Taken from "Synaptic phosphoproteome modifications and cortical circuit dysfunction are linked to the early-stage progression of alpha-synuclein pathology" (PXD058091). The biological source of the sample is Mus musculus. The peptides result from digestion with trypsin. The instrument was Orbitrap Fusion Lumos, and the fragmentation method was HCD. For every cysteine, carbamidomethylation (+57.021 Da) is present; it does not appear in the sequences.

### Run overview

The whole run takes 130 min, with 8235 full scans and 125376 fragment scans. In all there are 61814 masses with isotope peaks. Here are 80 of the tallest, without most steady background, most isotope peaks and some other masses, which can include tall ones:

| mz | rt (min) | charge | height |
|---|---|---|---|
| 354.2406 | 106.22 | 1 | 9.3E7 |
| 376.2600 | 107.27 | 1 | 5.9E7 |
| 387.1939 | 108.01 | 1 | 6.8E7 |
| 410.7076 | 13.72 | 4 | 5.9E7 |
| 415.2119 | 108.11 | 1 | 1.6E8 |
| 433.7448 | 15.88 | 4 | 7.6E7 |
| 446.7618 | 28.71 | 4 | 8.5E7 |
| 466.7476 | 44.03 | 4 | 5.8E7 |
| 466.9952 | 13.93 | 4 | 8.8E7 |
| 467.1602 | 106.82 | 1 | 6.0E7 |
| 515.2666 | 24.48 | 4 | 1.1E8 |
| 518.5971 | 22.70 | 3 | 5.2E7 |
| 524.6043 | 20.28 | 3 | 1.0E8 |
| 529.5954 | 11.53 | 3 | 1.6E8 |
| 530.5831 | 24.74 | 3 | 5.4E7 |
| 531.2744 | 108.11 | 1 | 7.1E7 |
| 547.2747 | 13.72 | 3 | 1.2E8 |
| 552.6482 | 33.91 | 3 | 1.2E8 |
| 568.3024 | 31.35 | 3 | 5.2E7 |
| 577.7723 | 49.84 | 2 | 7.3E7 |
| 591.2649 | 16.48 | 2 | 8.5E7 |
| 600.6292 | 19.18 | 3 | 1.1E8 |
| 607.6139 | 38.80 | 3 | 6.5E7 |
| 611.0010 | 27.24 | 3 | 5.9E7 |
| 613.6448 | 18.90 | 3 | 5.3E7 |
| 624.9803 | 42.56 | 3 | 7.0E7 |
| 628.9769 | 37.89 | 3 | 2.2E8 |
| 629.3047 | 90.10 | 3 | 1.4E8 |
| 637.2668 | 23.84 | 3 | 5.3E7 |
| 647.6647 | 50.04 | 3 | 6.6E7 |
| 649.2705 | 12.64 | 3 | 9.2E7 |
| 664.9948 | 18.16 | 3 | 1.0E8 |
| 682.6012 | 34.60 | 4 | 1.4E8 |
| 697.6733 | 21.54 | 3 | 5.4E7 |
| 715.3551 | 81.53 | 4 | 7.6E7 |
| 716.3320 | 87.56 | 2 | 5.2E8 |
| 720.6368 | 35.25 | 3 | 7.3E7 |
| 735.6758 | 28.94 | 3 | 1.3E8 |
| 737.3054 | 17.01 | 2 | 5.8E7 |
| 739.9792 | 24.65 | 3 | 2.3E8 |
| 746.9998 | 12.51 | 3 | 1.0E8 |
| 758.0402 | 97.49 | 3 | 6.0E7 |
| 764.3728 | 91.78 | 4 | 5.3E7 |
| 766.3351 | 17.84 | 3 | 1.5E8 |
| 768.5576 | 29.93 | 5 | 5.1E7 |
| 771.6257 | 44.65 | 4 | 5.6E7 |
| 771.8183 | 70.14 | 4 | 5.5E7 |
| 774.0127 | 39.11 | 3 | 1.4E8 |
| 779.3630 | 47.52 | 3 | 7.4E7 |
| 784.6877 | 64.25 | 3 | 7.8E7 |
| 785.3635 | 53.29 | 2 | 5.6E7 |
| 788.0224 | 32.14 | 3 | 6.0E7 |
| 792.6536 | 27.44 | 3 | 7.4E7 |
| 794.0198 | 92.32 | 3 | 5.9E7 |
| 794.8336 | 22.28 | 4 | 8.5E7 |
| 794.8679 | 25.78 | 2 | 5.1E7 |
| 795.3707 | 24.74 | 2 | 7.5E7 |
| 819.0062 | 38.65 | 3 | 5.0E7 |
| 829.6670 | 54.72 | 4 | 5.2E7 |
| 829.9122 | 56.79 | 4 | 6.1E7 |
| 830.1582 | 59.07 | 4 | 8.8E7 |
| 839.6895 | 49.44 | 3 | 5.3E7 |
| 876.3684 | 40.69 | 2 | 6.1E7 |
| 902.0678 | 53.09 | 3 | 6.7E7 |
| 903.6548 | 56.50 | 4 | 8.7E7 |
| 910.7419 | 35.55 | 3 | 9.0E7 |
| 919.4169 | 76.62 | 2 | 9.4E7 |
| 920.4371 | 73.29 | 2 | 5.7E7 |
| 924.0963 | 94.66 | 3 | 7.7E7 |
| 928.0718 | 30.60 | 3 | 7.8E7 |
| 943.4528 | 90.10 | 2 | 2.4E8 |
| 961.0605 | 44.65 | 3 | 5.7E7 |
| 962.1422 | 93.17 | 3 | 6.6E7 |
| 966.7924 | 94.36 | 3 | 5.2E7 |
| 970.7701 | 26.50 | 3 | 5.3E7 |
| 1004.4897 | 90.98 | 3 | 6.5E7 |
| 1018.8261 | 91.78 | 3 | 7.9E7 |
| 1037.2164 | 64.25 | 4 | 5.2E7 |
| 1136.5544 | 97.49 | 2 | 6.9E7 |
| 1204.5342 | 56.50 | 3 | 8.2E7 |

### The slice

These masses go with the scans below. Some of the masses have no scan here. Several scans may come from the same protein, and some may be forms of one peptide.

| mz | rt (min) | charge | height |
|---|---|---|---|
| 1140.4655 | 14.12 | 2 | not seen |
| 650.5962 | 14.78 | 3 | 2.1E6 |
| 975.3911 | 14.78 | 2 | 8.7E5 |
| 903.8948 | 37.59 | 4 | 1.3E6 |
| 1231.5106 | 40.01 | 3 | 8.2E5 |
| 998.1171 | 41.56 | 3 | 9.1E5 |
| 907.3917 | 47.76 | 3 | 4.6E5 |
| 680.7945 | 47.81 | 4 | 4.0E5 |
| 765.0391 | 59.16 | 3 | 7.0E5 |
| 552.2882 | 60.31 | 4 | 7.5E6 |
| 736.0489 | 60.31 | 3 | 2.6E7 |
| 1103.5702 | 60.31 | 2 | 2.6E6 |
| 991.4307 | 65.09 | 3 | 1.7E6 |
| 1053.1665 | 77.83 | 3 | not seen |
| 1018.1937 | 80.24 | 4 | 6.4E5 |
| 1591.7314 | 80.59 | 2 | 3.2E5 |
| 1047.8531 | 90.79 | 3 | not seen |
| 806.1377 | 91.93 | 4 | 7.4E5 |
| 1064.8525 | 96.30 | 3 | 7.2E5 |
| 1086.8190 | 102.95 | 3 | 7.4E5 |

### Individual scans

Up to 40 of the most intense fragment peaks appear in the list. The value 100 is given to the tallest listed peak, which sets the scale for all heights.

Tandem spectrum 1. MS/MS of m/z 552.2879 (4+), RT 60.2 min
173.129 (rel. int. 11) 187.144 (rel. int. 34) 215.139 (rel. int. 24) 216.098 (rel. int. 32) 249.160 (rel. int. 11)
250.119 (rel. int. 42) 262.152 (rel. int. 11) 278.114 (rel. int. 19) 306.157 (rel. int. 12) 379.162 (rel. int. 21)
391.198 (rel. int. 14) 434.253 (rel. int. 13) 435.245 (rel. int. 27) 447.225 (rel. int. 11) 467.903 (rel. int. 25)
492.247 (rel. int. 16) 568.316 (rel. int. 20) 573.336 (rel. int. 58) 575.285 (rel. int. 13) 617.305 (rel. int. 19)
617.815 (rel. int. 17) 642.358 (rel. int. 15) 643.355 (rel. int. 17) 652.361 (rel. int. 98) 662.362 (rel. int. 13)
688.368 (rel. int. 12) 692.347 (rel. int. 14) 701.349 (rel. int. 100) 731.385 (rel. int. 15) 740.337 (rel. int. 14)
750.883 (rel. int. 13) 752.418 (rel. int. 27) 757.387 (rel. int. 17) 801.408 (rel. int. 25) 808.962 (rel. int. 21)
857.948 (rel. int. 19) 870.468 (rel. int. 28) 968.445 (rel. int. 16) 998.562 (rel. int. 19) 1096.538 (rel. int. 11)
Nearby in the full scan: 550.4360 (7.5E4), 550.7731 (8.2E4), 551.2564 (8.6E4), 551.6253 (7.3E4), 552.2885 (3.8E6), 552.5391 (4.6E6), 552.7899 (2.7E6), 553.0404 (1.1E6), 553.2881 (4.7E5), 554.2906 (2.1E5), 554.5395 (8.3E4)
Ions assigned: {"262.152": "y2 +SR", "573.336": "y5 +PTL", "740.337": "y6 +S[+79.9663]", "968.445": "y8 +LD", "1096.538": "y9 +K", "617.305": "y10 2+ +H", "701.349": "y12 2+ +PA", "467.903": "y12 3+", "750.883": "y13 2+ +V", "801.408": "y14 2+ +T", "857.948": "y15 2+ +L", "215.139": "b2 +IT", "492.247": "b4 +NY", "642.358": "y6-H3PO4", "757.387": "y7-H3PO4", "870.468": "y8-H3PO4", "998.562": "y9-H3PO4", "568.316": "y10-H3PO4 2+", "652.361": "y12-H3PO4 2+", "692.347": "y12-H2O 2+", "752.418": "y14-H3PO4 2+", "808.962": "y15-H3PO4 2+", "688.368": "b6-H2O", "187.144": "a2", "216.098": "internal TN", "250.119": "internal NY-CO", "278.114": "internal NY", "306.157": "internal PAH", "379.162": "internal TNY", "391.198": "internal NYL", "434.253": "internal PAHK", "662.362": "internal PAHKLD"}
Ranked matches:
* ITNYLTVPAHKLDS[+79.9663]PTLSR [99%]
Protein: Sodium/hydrogen exchanger 1 (Slc9a1, Q61165)

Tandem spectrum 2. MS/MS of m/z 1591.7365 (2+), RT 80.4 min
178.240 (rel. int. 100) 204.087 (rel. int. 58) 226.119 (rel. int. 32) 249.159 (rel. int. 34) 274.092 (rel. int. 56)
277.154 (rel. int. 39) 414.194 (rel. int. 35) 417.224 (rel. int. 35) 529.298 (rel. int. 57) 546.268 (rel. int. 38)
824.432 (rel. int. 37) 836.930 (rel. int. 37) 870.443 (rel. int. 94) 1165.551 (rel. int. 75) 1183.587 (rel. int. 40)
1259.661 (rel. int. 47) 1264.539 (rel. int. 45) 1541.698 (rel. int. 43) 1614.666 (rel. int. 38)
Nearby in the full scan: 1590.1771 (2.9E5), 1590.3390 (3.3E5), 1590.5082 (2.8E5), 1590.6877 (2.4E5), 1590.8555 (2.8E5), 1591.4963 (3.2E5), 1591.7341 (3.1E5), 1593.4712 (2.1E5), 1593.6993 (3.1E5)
Ions assigned: {"417.224": "y3 +NQR", "546.268": "y4 +E", "870.443": "y7 +PLN", "1183.587": "y10 +PES", "277.154": "b2 +YI", "1165.551": "y10-H2O", "249.159": "a2"}
Ranked matches:
* YIFS[+79.9663]PGGLSESPGQLEQQPESPLNENQR isolated at M+1 [25%]
* YIFSPGGLSES[+79.9663]PGQLEQQPESPLNENQR isolated at M+1 [20%]
* YIFSPGGLS[+79.9663]ESPGQLEQQPESPLNENQR isolated at M+1 [5%]
Protein: Tyrosine-protein kinase receptor TYRO3 (Tyro3, P55144), if the peptide is right

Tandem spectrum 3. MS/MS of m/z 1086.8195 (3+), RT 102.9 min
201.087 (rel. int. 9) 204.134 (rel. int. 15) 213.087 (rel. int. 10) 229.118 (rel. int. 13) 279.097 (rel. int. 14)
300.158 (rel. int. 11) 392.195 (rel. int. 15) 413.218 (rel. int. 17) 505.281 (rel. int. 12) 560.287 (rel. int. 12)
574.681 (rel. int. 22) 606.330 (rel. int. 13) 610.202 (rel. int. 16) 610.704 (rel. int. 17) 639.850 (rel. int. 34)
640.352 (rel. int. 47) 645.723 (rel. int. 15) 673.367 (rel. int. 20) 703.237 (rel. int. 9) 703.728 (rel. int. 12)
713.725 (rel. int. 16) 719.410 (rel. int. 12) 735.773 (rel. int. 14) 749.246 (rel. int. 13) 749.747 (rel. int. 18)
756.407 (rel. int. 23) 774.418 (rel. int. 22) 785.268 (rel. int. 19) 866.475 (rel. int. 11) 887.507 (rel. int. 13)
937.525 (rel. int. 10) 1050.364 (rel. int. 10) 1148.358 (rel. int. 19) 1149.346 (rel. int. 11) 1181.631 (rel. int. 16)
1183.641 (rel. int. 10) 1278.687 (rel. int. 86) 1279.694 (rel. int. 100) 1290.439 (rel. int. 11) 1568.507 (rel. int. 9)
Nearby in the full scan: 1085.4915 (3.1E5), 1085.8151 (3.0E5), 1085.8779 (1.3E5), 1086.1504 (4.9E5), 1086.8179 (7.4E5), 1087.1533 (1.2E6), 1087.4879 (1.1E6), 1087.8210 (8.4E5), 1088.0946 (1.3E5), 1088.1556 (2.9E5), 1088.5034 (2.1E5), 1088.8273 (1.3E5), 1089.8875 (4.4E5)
Ions assigned: {"204.134": "y2 +GK", "392.195": "y4 +GM", "505.281": "y5 +I", "606.330": "y6 +T", "719.410": "y7 +L", "866.475": "y8 +F", "937.525": "y9 +A", "1181.631": "y11 +PF", "1278.687": "y12 +P", "639.850": "y12 2+", "279.097": "b2 +YD", "713.725": "b13 2+", "749.246": "b14 2+ +A", "1568.507": "b15 +A", "735.773": "b15-H3PO4 2+", "300.158": "internal AVE", "413.218": "internal PPFA", "560.287": "internal PPFAF", "673.367": "internal PPFAFL", "640.352": "y12 2+ iso1", "749.747": "b14 2+ iso1", "1279.694": "y12 iso1"}
Ranked matches:
* YDPDSGHDS[+79.9663]GAEDAAVEALPPFAFLTIGMGK [45%]
* YDPDS[+79.9663]GHDSGAEDAAVEALPPFAFLTIGMGK [45%]
Protein: Tripartite motif-containing protein 46 (Trim46, Q7TNM2)

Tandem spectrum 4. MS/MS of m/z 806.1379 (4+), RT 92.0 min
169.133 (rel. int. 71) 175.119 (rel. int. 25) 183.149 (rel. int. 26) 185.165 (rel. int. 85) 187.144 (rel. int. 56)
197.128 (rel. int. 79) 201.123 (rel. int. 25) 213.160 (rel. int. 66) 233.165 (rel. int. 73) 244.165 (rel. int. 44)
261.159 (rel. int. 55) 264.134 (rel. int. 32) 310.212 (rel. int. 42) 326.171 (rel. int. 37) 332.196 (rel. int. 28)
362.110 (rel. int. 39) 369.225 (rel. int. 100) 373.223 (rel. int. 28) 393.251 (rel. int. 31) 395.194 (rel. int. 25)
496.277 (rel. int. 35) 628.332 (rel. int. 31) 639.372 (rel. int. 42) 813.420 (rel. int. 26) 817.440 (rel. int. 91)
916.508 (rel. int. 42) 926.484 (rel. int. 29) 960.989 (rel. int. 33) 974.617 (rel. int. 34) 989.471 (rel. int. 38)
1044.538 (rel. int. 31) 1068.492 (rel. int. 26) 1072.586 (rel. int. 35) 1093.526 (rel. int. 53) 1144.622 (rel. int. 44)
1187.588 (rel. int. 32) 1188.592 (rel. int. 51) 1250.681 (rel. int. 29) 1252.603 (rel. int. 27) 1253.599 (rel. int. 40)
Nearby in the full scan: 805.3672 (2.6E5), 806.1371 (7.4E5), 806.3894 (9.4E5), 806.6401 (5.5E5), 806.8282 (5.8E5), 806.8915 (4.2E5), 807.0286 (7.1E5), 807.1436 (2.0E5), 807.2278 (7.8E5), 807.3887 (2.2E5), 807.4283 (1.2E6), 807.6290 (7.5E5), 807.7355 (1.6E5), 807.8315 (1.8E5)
Ions assigned: {"817.440": "y7", "916.508": "y8 +V", "1144.622": "y10 +DL", "496.277": "b5", "813.420": "y15-H3PO4 2+", "1093.526": "y20-H3PO4 2+"}
Ranked matches:
* ADLPVITIDPAS[+79.9663]PQS[+79.9663]PESVDLVNEELKGK [50%]
* ADLPVITIDPAS[+79.9663]PQSPES[+79.9663]VDLVNEELKGK [5%]
Protein: Sodium/hydrogen exchanger 1 (Slc9a1, Q61165), if the peptide is right

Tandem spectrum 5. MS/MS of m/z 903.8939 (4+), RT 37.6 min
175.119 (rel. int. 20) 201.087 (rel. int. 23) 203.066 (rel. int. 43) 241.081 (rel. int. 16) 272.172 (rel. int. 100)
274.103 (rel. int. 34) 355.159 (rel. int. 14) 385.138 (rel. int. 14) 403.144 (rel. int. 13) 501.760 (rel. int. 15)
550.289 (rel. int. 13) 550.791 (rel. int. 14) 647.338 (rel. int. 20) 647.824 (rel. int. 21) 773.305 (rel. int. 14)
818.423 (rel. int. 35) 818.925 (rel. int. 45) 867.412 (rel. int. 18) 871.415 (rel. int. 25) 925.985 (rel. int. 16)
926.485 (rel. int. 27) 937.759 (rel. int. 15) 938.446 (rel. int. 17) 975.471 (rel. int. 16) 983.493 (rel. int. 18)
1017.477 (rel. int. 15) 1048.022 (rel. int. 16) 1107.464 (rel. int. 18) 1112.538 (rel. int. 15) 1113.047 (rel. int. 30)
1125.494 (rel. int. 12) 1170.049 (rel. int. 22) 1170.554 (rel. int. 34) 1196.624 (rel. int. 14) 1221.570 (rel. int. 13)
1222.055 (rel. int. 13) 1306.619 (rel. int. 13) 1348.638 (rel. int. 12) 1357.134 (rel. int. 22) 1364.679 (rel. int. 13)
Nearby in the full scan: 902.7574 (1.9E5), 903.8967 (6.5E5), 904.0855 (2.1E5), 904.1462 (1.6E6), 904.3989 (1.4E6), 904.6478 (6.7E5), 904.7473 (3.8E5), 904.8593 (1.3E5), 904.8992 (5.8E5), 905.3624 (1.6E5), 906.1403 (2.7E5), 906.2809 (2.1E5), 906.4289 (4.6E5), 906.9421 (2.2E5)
Ions assigned: {"175.119": "y1 +R", "272.172": "y2 +P", "355.159": "y5 2+ +NRS[+79.9663]", "867.412": "y14 2+", "203.066": "b2 +SD", "274.103": "b3 +A", "403.144": "b4 +E", "818.423": "y14-H3PO4 2+", "925.985": "y16-H3PO4 2+", "983.493": "y17-H3PO4 2+", "1048.022": "y18-H3PO4 2+", "1112.538": "y19-H3PO4 2+", "1170.049": "y20-H3PO4 2+", "385.138": "b4-H2O", "201.087": "internal AE", "818.925": "y14-H3PO4 2+ iso1", "926.485": "y16-H3PO4 2+ iso1", "1113.047": "y19-H3PO4 2+ iso1", "1170.554": "y20-H3PO4 2+ iso1"}
Ranked matches:
* SDAEEDGVTGSQDEEDSKPKAEEDEILNRS[+79.9663]PR [90%]
Protein: Calnexin (Canx, P35564)

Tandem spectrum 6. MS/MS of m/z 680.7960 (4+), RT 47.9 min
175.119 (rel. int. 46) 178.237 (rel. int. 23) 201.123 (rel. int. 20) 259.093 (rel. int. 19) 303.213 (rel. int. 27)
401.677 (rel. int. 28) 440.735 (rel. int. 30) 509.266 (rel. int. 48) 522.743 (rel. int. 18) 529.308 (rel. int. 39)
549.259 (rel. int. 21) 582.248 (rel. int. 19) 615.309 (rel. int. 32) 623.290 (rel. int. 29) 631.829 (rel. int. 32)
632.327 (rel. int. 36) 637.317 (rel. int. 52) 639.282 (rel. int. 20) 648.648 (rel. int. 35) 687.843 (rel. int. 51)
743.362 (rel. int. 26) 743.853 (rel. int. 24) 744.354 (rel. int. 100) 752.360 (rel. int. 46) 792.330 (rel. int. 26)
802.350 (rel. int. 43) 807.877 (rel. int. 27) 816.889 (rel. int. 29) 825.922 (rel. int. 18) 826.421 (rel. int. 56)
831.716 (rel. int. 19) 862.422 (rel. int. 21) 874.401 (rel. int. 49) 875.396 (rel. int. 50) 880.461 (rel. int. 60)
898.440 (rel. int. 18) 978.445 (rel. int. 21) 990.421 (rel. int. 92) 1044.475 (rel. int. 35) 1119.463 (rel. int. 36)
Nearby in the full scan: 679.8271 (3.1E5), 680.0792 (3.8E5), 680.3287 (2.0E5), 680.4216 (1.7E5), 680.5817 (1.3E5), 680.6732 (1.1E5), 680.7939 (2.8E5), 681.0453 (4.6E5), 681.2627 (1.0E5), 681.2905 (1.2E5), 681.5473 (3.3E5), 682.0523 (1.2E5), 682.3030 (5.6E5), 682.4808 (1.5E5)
Ions assigned: {"175.119": "y1 +R", "303.213": "y2 +K", "529.308": "y4 +PE", "978.445": "y8", "615.309": "b5", "744.354": "b6 +E", "875.396": "b7 +M", "990.421": "b8 +D", "1119.463": "b9 +E", "880.461": "y8-H3PO4", "440.735": "y8-H3PO4 2+", "509.266": "y9-H3PO4 2+", "687.843": "y12-H3PO4 2+", "752.360": "y13-H3PO4 2+", "816.889": "y14-H3PO4 2+", "874.401": "y15-H3PO4 2+", "201.123": "internal SL", "259.093": "internal EE"}
Ranked matches:
* [+42.0106]-SSLREEMDEEELDHPNAS[+79.9663]PEKR [99%]
Protein: Isoform 2 of Putative pre-mRNA-splicing factor ATP-dependent RNA helicase DHX32 (Dhx32, Q8BZS9-2)

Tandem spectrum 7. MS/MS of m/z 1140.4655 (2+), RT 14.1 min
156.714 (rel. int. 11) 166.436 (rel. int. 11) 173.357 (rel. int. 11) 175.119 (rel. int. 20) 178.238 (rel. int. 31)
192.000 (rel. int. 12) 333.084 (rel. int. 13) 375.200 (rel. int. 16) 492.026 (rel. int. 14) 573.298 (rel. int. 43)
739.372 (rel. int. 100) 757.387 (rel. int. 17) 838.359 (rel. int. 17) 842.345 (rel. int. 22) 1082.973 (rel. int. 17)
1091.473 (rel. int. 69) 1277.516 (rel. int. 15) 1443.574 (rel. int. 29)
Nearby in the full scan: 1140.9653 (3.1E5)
Ions assigned: {"175.119": "y1 +R", "375.200": "y3 +AE", "573.298": "y5 +PT", "842.345": "b8", "1443.574": "b13", "739.372": "y7-H3PO4", "1091.473": "p-H3PO4 2+"}
Ranked matches:
* VASAESCHSEQQEPS[+79.9663]PTAER [90%]
Protein: Alpha- and gamma-adaptin-binding protein p34 (Aagab, Q8R2R3)

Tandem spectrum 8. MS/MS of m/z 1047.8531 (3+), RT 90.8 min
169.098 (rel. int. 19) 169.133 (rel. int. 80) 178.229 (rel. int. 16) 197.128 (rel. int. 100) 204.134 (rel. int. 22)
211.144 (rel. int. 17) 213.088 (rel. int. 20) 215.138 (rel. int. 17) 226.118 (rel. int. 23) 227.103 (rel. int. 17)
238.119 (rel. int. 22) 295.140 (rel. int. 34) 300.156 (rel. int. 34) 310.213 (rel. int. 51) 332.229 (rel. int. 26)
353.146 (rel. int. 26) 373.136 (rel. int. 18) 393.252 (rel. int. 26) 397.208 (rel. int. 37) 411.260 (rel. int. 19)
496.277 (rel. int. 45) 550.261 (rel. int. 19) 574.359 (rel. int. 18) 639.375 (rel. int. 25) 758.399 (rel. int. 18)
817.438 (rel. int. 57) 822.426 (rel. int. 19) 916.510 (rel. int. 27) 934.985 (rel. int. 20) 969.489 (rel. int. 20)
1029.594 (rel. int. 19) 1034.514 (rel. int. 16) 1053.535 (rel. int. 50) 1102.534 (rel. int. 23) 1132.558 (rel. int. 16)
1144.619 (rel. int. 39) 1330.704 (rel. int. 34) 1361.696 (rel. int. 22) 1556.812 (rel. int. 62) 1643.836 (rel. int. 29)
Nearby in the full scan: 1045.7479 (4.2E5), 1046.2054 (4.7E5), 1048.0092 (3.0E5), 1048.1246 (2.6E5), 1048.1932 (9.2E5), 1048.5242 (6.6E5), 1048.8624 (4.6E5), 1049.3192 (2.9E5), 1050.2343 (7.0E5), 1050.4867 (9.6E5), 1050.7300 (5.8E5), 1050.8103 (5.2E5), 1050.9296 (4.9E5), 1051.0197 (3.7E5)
Ions assigned: {"204.134": "y2 +GK", "332.229": "y3 +K", "574.359": "y5 +EL", "817.438": "y7 +NE", "916.510": "y8 +V", "1029.594": "y9 +L", "1144.619": "y10 +D", "1556.812": "y14", "1643.836": "y15 +S", "822.426": "y15 2+", "934.985": "y17 2+ +PQ", "1102.534": "y20 2+ +PAS[+79.9663]", "300.156": "b3 +ADL", "397.208": "b4 +P", "496.277": "b5 +V", "969.489": "y18-H3PO4 2+", "1053.535": "y20-H3PO4 2+", "169.098": "internal PA", "169.133": "internal PV-CO", "197.128": "internal PV", "211.144": "internal LP", "213.088": "internal DP", "215.138": "internal IT", "226.118": "internal PQ", "227.103": "internal PE", "310.213": "internal LPV", "373.136": "internal NEE", "411.260": "internal PVIT", "639.375": "internal PVITID"}
Ranked matches:
* ADLPVITIDPAS[+79.9663]PQSPESVDLVNEELKGK [90%]
Protein: Sodium/hydrogen exchanger 1 (Slc9a1, Q61165)

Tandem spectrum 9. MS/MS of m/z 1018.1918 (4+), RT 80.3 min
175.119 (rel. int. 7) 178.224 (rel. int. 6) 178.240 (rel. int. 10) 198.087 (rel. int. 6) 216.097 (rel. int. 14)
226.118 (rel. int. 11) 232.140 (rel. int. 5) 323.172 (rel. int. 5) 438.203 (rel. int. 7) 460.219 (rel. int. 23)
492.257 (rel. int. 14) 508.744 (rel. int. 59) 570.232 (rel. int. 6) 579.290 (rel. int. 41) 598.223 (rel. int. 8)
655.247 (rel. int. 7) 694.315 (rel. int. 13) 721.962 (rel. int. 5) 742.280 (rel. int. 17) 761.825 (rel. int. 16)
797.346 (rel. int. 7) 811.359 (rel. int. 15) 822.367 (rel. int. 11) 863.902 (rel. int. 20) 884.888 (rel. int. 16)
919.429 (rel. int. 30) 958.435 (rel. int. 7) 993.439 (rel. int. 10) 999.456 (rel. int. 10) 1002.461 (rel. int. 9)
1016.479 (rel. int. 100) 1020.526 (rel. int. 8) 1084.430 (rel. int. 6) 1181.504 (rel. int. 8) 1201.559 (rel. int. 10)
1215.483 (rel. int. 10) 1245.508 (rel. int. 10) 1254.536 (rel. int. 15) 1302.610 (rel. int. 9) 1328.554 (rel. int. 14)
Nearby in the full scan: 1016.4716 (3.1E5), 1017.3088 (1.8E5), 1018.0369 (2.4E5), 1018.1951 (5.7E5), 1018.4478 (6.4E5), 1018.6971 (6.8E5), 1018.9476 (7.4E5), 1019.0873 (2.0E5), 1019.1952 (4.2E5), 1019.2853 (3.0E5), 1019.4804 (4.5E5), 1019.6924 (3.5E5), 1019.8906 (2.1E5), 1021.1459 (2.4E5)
Ions assigned: {"175.119": "y1 +R", "232.140": "y2 +G", "492.257": "y4 +PY", "579.290": "y5 +S", "694.315": "y6 +D", "822.367": "y7 +Q", "919.429": "y8 +P", "460.219": "y8 2+", "1016.479": "y9 +P", "508.744": "y9 2+", "1201.559": "y11 +GQ", "1302.610": "y12 +T", "598.223": "b6", "655.247": "b7 +G", "742.280": "b8 +S", "1084.430": "b12", "1215.483": "b13 +M", "1328.554": "b14 +L", "761.825": "b16 2+ +HG", "811.359": "b17 2+ +V", "884.888": "b18 2+ +F", "958.435": "b19 2+ +F", "999.456": "y9-NH3", "993.439": "b20-NH3 2+", "1245.508": "b24-NH3 2+", "198.087": "internal NT-H2O", "216.097": "internal NT", "226.118": "internal QP", "323.172": "internal QPP"}
Ranked matches:
* DNSGSHGSPTSGMLHGVFFSCNTEFNTGQPPQDSPYGR [99%]
Protein: Phytanoyl-CoA hydroxylase-interacting protein (Phyhip, Q8K0S0)

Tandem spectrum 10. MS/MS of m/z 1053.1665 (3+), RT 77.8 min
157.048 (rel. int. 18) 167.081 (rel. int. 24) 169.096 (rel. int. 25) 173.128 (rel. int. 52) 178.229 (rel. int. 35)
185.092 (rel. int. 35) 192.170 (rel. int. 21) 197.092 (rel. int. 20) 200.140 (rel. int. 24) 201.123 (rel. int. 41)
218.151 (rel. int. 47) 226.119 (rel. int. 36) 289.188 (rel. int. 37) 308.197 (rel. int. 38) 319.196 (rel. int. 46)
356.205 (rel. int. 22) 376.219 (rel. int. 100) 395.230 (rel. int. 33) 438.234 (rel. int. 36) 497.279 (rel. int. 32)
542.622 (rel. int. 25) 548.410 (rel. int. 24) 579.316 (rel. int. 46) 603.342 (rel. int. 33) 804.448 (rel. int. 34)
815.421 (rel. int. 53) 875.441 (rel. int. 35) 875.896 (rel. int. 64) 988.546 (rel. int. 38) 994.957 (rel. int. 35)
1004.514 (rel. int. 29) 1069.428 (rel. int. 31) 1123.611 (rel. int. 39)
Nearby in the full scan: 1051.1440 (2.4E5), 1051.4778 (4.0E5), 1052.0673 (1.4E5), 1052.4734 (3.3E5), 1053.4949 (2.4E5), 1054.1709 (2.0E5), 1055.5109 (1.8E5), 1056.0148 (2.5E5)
Ions assigned: {"218.151": "y2 +AK", "289.188": "y3 +A", "376.219": "y4 +S", "603.342": "y6 +QV", "815.421": "y8 +PD", "201.123": "b2 +TV", "579.316": "b6", "200.140": "y2-H2O", "173.128": "a2", "308.197": "internal PPI", "395.230": "internal SPPI"}
Ranked matches:
* TVPSPPISPQALVEGENDEQSS[+79.9663]PDQVSAAK [35%]
* TVPSPPIS[+79.9663]PQALVEGENDEQSSPDQVSAAK [10%]
* TVPSPPISPQALVEGENDEQS[+79.9663]SPDQVSAAK [10%]
Protein: E3 ubiquitin-protein ligase UBR4 (Ubr4, A2AN08), if the peptide is right

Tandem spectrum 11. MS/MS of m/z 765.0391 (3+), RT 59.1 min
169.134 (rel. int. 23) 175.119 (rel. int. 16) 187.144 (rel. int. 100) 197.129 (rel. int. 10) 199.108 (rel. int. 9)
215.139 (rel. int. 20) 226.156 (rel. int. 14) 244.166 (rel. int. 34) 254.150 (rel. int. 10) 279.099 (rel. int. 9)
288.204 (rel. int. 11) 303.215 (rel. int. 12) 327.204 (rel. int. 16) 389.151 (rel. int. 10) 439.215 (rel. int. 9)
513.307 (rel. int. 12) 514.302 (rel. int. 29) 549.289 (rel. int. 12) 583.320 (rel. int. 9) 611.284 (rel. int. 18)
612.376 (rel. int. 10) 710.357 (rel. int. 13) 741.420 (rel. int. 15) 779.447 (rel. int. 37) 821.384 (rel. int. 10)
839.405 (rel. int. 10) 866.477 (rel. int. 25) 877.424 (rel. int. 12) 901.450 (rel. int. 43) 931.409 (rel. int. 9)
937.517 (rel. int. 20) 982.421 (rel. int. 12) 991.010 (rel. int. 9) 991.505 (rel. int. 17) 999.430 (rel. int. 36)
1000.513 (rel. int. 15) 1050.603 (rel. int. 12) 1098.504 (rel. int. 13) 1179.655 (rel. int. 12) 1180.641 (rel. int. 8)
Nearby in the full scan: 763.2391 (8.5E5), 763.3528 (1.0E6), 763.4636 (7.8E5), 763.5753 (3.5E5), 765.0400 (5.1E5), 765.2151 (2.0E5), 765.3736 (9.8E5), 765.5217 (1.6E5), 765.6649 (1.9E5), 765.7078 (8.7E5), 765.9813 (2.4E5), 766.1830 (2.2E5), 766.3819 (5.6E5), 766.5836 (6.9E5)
Ions assigned: {"175.119": "y1 +R", "288.204": "y2 +L", "514.302": "y4 +PE", "877.424": "y7 +PVS[+79.9663]", "439.215": "y7 2+", "215.139": "b2 +TL", "583.320": "y5-H3PO4", "779.447": "y7-H3PO4", "866.477": "y8-H3PO4", "937.517": "y9-H3PO4", "1050.603": "y10-H3PO4", "1179.655": "y11-H3PO4", "991.010": "y18-H3PO4 2+", "197.129": "b2-H2O", "187.144": "a2", "991.505": "y18-H3PO4 2+ iso1"}
Ranked matches:
* TLSDVEDQKELASPVS[+79.9663]PELR [99%]
Protein: E3 ubiquitin-protein ligase UBR4 (Ubr4, A2AN08)

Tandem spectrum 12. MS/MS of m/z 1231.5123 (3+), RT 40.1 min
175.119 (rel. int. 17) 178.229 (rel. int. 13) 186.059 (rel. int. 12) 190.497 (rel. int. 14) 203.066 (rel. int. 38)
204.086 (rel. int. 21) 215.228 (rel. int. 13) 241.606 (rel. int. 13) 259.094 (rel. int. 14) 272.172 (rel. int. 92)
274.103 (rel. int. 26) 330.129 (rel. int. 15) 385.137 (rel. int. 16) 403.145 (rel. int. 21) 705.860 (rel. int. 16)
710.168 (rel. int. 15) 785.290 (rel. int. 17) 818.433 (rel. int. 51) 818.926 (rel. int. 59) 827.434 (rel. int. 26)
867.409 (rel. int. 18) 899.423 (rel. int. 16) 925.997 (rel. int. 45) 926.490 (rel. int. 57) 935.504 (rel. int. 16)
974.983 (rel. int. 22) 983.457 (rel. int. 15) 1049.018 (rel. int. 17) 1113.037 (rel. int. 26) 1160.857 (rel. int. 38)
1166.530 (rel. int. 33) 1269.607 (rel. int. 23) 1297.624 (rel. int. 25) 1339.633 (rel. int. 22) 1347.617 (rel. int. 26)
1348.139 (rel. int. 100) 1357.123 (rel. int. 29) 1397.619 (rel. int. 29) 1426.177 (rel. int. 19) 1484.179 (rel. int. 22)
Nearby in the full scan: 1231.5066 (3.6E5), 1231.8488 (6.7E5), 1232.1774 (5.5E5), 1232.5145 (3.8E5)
Compared with scan 5, this peptide measures about 79.97 Da heavier. The peaks in common include that scan's b2, b3, b4, y1, y2 and y14 2+.
Ions assigned: {"175.119": "y1 +R", "272.172": "y2 +P", "867.409": "y14 2+", "974.983": "y16 2+ +SK", "203.066": "b2 +SD", "274.103": "b3 +A", "403.145": "b4 +E", "818.433": "y14-H3PO4 2+", "925.997": "y16-H3PO4 2+", "385.137": "b4-H2O", "785.290": "b8-H2O", "330.129": "internal AEE"}
Ranked matches:
* SDAEEDGVTGS[+79.9663]QDEEDSKPKAEEDEILNRS[+79.9663]PR [55%]
* SDAEEDGVT[+79.9663]GSQDEEDSKPKAEEDEILNRS[+79.9663]PR [30%]
Protein: Calnexin (Canx, P35564)

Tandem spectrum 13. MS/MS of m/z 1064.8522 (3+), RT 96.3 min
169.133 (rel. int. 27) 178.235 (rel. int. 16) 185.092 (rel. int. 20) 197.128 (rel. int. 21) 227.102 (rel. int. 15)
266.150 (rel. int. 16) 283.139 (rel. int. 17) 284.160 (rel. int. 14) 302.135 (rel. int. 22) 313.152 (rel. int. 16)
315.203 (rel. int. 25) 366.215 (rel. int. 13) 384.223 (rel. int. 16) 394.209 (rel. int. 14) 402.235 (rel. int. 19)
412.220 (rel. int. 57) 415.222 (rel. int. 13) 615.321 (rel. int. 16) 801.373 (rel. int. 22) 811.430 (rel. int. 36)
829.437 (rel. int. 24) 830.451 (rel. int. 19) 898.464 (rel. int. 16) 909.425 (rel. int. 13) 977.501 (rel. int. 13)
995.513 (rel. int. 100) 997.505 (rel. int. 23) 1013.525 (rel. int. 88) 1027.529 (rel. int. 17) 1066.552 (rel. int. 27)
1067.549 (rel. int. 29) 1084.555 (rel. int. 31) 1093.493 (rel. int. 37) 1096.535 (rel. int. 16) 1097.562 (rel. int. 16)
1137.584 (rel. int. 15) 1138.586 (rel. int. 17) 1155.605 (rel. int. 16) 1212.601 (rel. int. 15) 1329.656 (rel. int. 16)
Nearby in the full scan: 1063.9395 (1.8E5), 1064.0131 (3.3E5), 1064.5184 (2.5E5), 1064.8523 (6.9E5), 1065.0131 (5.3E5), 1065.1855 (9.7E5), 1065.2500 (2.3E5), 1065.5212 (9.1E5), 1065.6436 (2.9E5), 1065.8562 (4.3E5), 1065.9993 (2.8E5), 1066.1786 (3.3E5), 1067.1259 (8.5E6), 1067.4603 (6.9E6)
Ions assigned: {"315.203": "y3 +PAK", "402.235": "y4 +S", "909.425": "y9", "1093.493": "y11 +PS", "313.152": "b4", "412.220": "b5 +V", "1097.562": "b12", "384.223": "y4-H2O", "811.430": "y9-H3PO4", "898.464": "y10-H3PO4", "995.513": "y11-H3PO4", "1066.552": "y12-H3PO4", "1137.584": "y13-H3PO4", "394.209": "b5-H2O", "169.133": "internal PV-CO", "185.092": "internal SP", "197.128": "internal PV", "227.102": "internal PE", "266.150": "internal SPV-H2O", "284.160": "internal SPV", "302.135": "internal SVD", "415.222": "internal LSVD", "1067.549": "y12-H3PO4 iso1", "1138.586": "y13-H3PO4 iso1"}
Ranked matches:
* GASPVPESSLTADLLSVDAFAAPSPAS[+79.9663]TASPAK [35%]
* GASPVPESSLTADLLSVDAFAAPSPASTAS[+79.9663]PAK [30%]
* GASPVPESSLTADLLSVDAFAAPSPAST[+79.9663]ASPAK [20%]
* GASPVPESSLTADLLSVDAFAAPS[+79.9663]PASTASPAK [10%]
Protein: Clathrin coat assembly protein AP180 (Snap91, Q61548)

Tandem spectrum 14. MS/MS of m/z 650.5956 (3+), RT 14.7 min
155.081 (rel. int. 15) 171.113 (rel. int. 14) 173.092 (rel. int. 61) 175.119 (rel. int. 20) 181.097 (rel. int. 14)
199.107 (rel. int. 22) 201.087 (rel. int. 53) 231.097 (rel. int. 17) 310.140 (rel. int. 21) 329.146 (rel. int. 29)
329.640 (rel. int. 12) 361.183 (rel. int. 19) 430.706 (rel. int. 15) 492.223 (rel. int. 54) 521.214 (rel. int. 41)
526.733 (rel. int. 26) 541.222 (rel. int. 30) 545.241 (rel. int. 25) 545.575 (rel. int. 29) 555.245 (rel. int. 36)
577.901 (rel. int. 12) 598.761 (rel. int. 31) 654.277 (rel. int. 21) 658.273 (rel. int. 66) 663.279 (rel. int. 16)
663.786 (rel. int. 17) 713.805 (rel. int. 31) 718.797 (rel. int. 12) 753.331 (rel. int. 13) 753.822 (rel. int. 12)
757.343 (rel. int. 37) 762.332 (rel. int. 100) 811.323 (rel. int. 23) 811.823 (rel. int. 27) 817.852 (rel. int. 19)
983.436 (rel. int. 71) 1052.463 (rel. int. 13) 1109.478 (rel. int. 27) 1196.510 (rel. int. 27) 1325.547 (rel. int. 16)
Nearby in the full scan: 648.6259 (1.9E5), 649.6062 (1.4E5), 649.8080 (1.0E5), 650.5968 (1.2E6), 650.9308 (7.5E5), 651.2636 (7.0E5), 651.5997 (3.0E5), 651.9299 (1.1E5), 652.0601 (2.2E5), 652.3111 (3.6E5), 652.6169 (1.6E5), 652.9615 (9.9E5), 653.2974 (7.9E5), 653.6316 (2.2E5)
Ions assigned: {"175.119": "y1 +R", "361.183": "y3 +GE", "181.097": "y3 2+", "521.214": "y4 +C", "658.273": "y5 +H", "329.640": "y5 2+", "757.343": "y6 +V", "983.436": "y8 +PE", "492.223": "y8 2+", "811.323": "y14 2+", "201.087": "b2 +AE", "329.146": "b3 +Q", "1052.463": "y9-H3PO4", "526.733": "y9-H3PO4 2+", "1109.478": "y10-H3PO4", "555.245": "y10-H3PO4 2+", "1196.510": "y11-H3PO4", "598.761": "y11-H3PO4 2+", "1325.547": "y12-H3PO4", "663.279": "y12-H3PO4 2+", "713.805": "y13-H3PO4 2+", "762.332": "y14-H3PO4 2+", "173.092": "a2", "171.113": "internal PT-CO", "199.107": "internal PT", "231.097": "internal TE", "663.786": "y12-H3PO4 2+ iso1", "811.823": "y14 2+ iso1"}
Ranked matches:
* AEQPTESGS[+79.9663]PEVHCGER [99%]
Protein: Tyrosine-protein kinase receptor TYRO3 (Tyro3, P55144)

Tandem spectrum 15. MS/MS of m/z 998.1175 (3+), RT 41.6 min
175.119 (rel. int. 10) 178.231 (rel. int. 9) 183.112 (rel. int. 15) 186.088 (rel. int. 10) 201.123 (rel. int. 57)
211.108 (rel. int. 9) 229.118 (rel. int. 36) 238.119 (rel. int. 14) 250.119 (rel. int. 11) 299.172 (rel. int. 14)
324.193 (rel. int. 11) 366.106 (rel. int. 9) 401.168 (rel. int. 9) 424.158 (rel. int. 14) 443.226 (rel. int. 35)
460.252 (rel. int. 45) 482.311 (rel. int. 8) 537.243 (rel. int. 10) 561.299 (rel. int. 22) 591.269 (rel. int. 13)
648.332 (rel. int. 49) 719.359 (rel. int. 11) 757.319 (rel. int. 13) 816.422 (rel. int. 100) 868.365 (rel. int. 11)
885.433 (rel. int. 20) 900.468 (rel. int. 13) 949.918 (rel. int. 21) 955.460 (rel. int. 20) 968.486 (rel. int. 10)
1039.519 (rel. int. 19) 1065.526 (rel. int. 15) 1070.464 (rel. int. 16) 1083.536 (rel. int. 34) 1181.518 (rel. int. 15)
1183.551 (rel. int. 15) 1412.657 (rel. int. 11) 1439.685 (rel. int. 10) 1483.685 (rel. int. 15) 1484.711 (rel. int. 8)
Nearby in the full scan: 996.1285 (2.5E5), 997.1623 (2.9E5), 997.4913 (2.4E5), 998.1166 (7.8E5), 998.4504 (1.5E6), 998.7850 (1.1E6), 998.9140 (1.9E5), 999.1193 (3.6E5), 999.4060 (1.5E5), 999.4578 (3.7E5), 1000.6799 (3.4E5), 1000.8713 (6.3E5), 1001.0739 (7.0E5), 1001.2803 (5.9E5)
Ions assigned: {"175.119": "y1 +R", "460.252": "y4 +PST", "561.299": "y5 +T", "648.332": "y6 +S", "816.422": "y8 +PA", "1181.518": "y11 +PTS[+79.9663]", "591.269": "y11 2+", "229.118": "b2 +EV", "443.226": "y4-NH3", "885.433": "y9-H3PO4", "1083.536": "y11-H3PO4", "868.365": "y17-H2O 2+", "211.108": "b2-H2O", "324.193": "b3-H2O", "201.123": "a2", "186.088": "internal GQ", "299.172": "internal LGQ", "366.106": "internal PTS[+79.9663]", "401.168": "internal PSSE"}
Ranked matches:
* EVLGQQGYIGHGGDPSSEPTS[+79.9663]PASTPSTR [85%]
Protein: Tripartite motif-containing protein 46 (Trim46, Q7TNM2)

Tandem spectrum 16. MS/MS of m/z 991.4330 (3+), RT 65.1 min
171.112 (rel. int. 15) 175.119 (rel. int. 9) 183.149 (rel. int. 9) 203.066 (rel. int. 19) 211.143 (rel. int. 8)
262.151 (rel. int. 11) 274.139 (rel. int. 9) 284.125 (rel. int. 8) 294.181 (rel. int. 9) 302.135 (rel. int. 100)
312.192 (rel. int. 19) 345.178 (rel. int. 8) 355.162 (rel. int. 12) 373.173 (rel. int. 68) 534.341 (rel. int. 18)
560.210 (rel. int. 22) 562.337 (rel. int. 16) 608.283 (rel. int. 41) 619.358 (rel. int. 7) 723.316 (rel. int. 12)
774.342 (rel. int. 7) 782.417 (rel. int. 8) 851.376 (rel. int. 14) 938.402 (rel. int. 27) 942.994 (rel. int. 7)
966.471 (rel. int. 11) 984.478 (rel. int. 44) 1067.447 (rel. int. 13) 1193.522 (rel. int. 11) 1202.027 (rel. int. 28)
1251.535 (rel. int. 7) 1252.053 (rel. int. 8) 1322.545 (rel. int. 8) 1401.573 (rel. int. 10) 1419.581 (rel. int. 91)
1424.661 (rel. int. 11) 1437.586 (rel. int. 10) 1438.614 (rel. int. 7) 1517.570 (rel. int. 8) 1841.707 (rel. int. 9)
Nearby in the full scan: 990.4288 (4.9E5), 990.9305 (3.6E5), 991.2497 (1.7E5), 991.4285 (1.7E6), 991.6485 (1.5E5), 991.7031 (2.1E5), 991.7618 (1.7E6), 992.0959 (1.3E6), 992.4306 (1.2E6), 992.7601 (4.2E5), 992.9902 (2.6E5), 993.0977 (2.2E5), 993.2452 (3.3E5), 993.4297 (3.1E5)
Ions assigned: {"175.119": "y1 +R", "262.151": "y2 +S", "608.283": "y5 +CSV", "723.316": "y6 +D", "851.376": "y8 +GA", "938.402": "y9 +S", "1067.447": "y10 +E", "1517.570": "y14", "203.066": "b2 +SD", "302.135": "b3 +V", "373.173": "b4 +A", "1322.545": "y13-H3PO4", "1419.581": "y14-H3PO4", "1841.707": "y18-H3PO4", "1202.027": "y23-H3PO4 2+", "284.125": "b3-H2O", "355.162": "b4-H2O", "274.139": "a3", "345.178": "a4", "171.112": "internal VA", "183.149": "internal PL-CO", "211.143": "internal PL", "294.181": "internal PLT-H2O", "312.192": "internal PLT", "562.337": "internal PLTLH", "619.358": "internal PLTLHG"}
Ranked matches:
* SDVAVPLTLHGYSDPGS[+79.9663]EESGADCSVSR [75%]
* SDVAVPLTLHGYS[+79.9663]DPGSEESGADCSVSR [10%]
Protein: MAP6 domain-containing protein 1 (Map6d1, Q14BB9)

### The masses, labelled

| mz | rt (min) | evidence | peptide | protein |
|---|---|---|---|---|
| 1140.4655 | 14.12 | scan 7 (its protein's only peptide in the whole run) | VASAESCHSEQQEPS[+79.9663]PTAER | Aagab (rests on one peptide) |
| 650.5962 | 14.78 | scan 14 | AEQPTESGS[+79.9663]PEVHCGER | Tyro3 |
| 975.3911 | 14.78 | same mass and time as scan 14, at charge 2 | AEQPTESGS[+79.9663]PEVHCGER | Tyro3 |
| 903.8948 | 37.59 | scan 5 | SDAEEDGVTGSQDEEDSKPKAEEDEILNRS[+79.9663]PR | Canx |
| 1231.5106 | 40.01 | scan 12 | SDAEEDGVTGS[+79.9663]QDEEDSKPKAEEDEILNRS[+79.9663]PR (site uncertain) | Canx |
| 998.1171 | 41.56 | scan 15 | EVLGQQGYIGHGGDPSSEPTS[+79.9663]PASTPSTR | Trim46 |
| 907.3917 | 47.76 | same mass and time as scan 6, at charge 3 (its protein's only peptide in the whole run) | [+42.0106]-SSLREEMDEEELDHPNAS[+79.9663]PEKR | Dhx32 (rests on one peptide) |
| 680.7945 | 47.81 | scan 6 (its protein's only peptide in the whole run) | [+42.0106]-SSLREEMDEEELDHPNAS[+79.9663]PEKR | Dhx32 (rests on one peptide) |
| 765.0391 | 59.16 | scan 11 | TLSDVEDQKELASPVS[+79.9663]PELR | Ubr4 |
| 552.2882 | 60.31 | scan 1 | ITNYLTVPAHKLDS[+79.9663]PTLSR | Slc9a1 |
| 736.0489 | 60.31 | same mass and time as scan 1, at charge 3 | ITNYLTVPAHKLDS[+79.9663]PTLSR | Slc9a1 |
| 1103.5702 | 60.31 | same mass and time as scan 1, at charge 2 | ITNYLTVPAHKLDS[+79.9663]PTLSR | Slc9a1 |
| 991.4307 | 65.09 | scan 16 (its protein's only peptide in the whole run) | SDVAVPLTLHGYSDPGS[+79.9663]EESGADCSVSR (site uncertain) | Map6d1 (rests on one peptide) |
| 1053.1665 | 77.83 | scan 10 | TVPSPPISPQALVEGENDEQSS[+79.9663]PDQVSAAK (only a guess) | Ubr4, if the peptide is right |
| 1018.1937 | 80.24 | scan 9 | DNSGSHGSPTSGMLHGVFFSCNTEFNTGQPPQDSPYGR | Phyhip |
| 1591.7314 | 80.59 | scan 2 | YIFS[+79.9663]PGGLSESPGQLEQQPESPLNENQR isolated at M+1 (only a guess) | Tyro3, if the peptide is right |
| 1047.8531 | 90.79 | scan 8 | ADLPVITIDPAS[+79.9663]PQSPESVDLVNEELKGK | Slc9a1 |
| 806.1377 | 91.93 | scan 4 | ADLPVITIDPAS[+79.9663]PQS[+79.9663]PESVDLVNEELKGK (uncertain) | Slc9a1, if the peptide is right |
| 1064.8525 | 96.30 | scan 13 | GASPVPESSLTADLLSVDAFAAPSPAS[+79.9663]TASPAK (site uncertain) | Snap91 |
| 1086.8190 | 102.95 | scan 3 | YDPDSGHDS[+79.9663]GAEDAAVEALPPFAFLTIGMGK (site uncertain) | Trim46 |

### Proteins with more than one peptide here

- Scans 1 and 8: 2 peptides of Sodium/hydrogen exchanger 1 (Slc9a1, Q61165). These scans cover residues 684-702 and 716-744 of its 820 residues. Scan 4 may belong here too.
- Scans 3 and 15: 2 peptides of Tripartite motif-containing protein 46 (Trim46, Q7TNM2). These scans cover residues 59-87 and 630-660 of its 759 residues.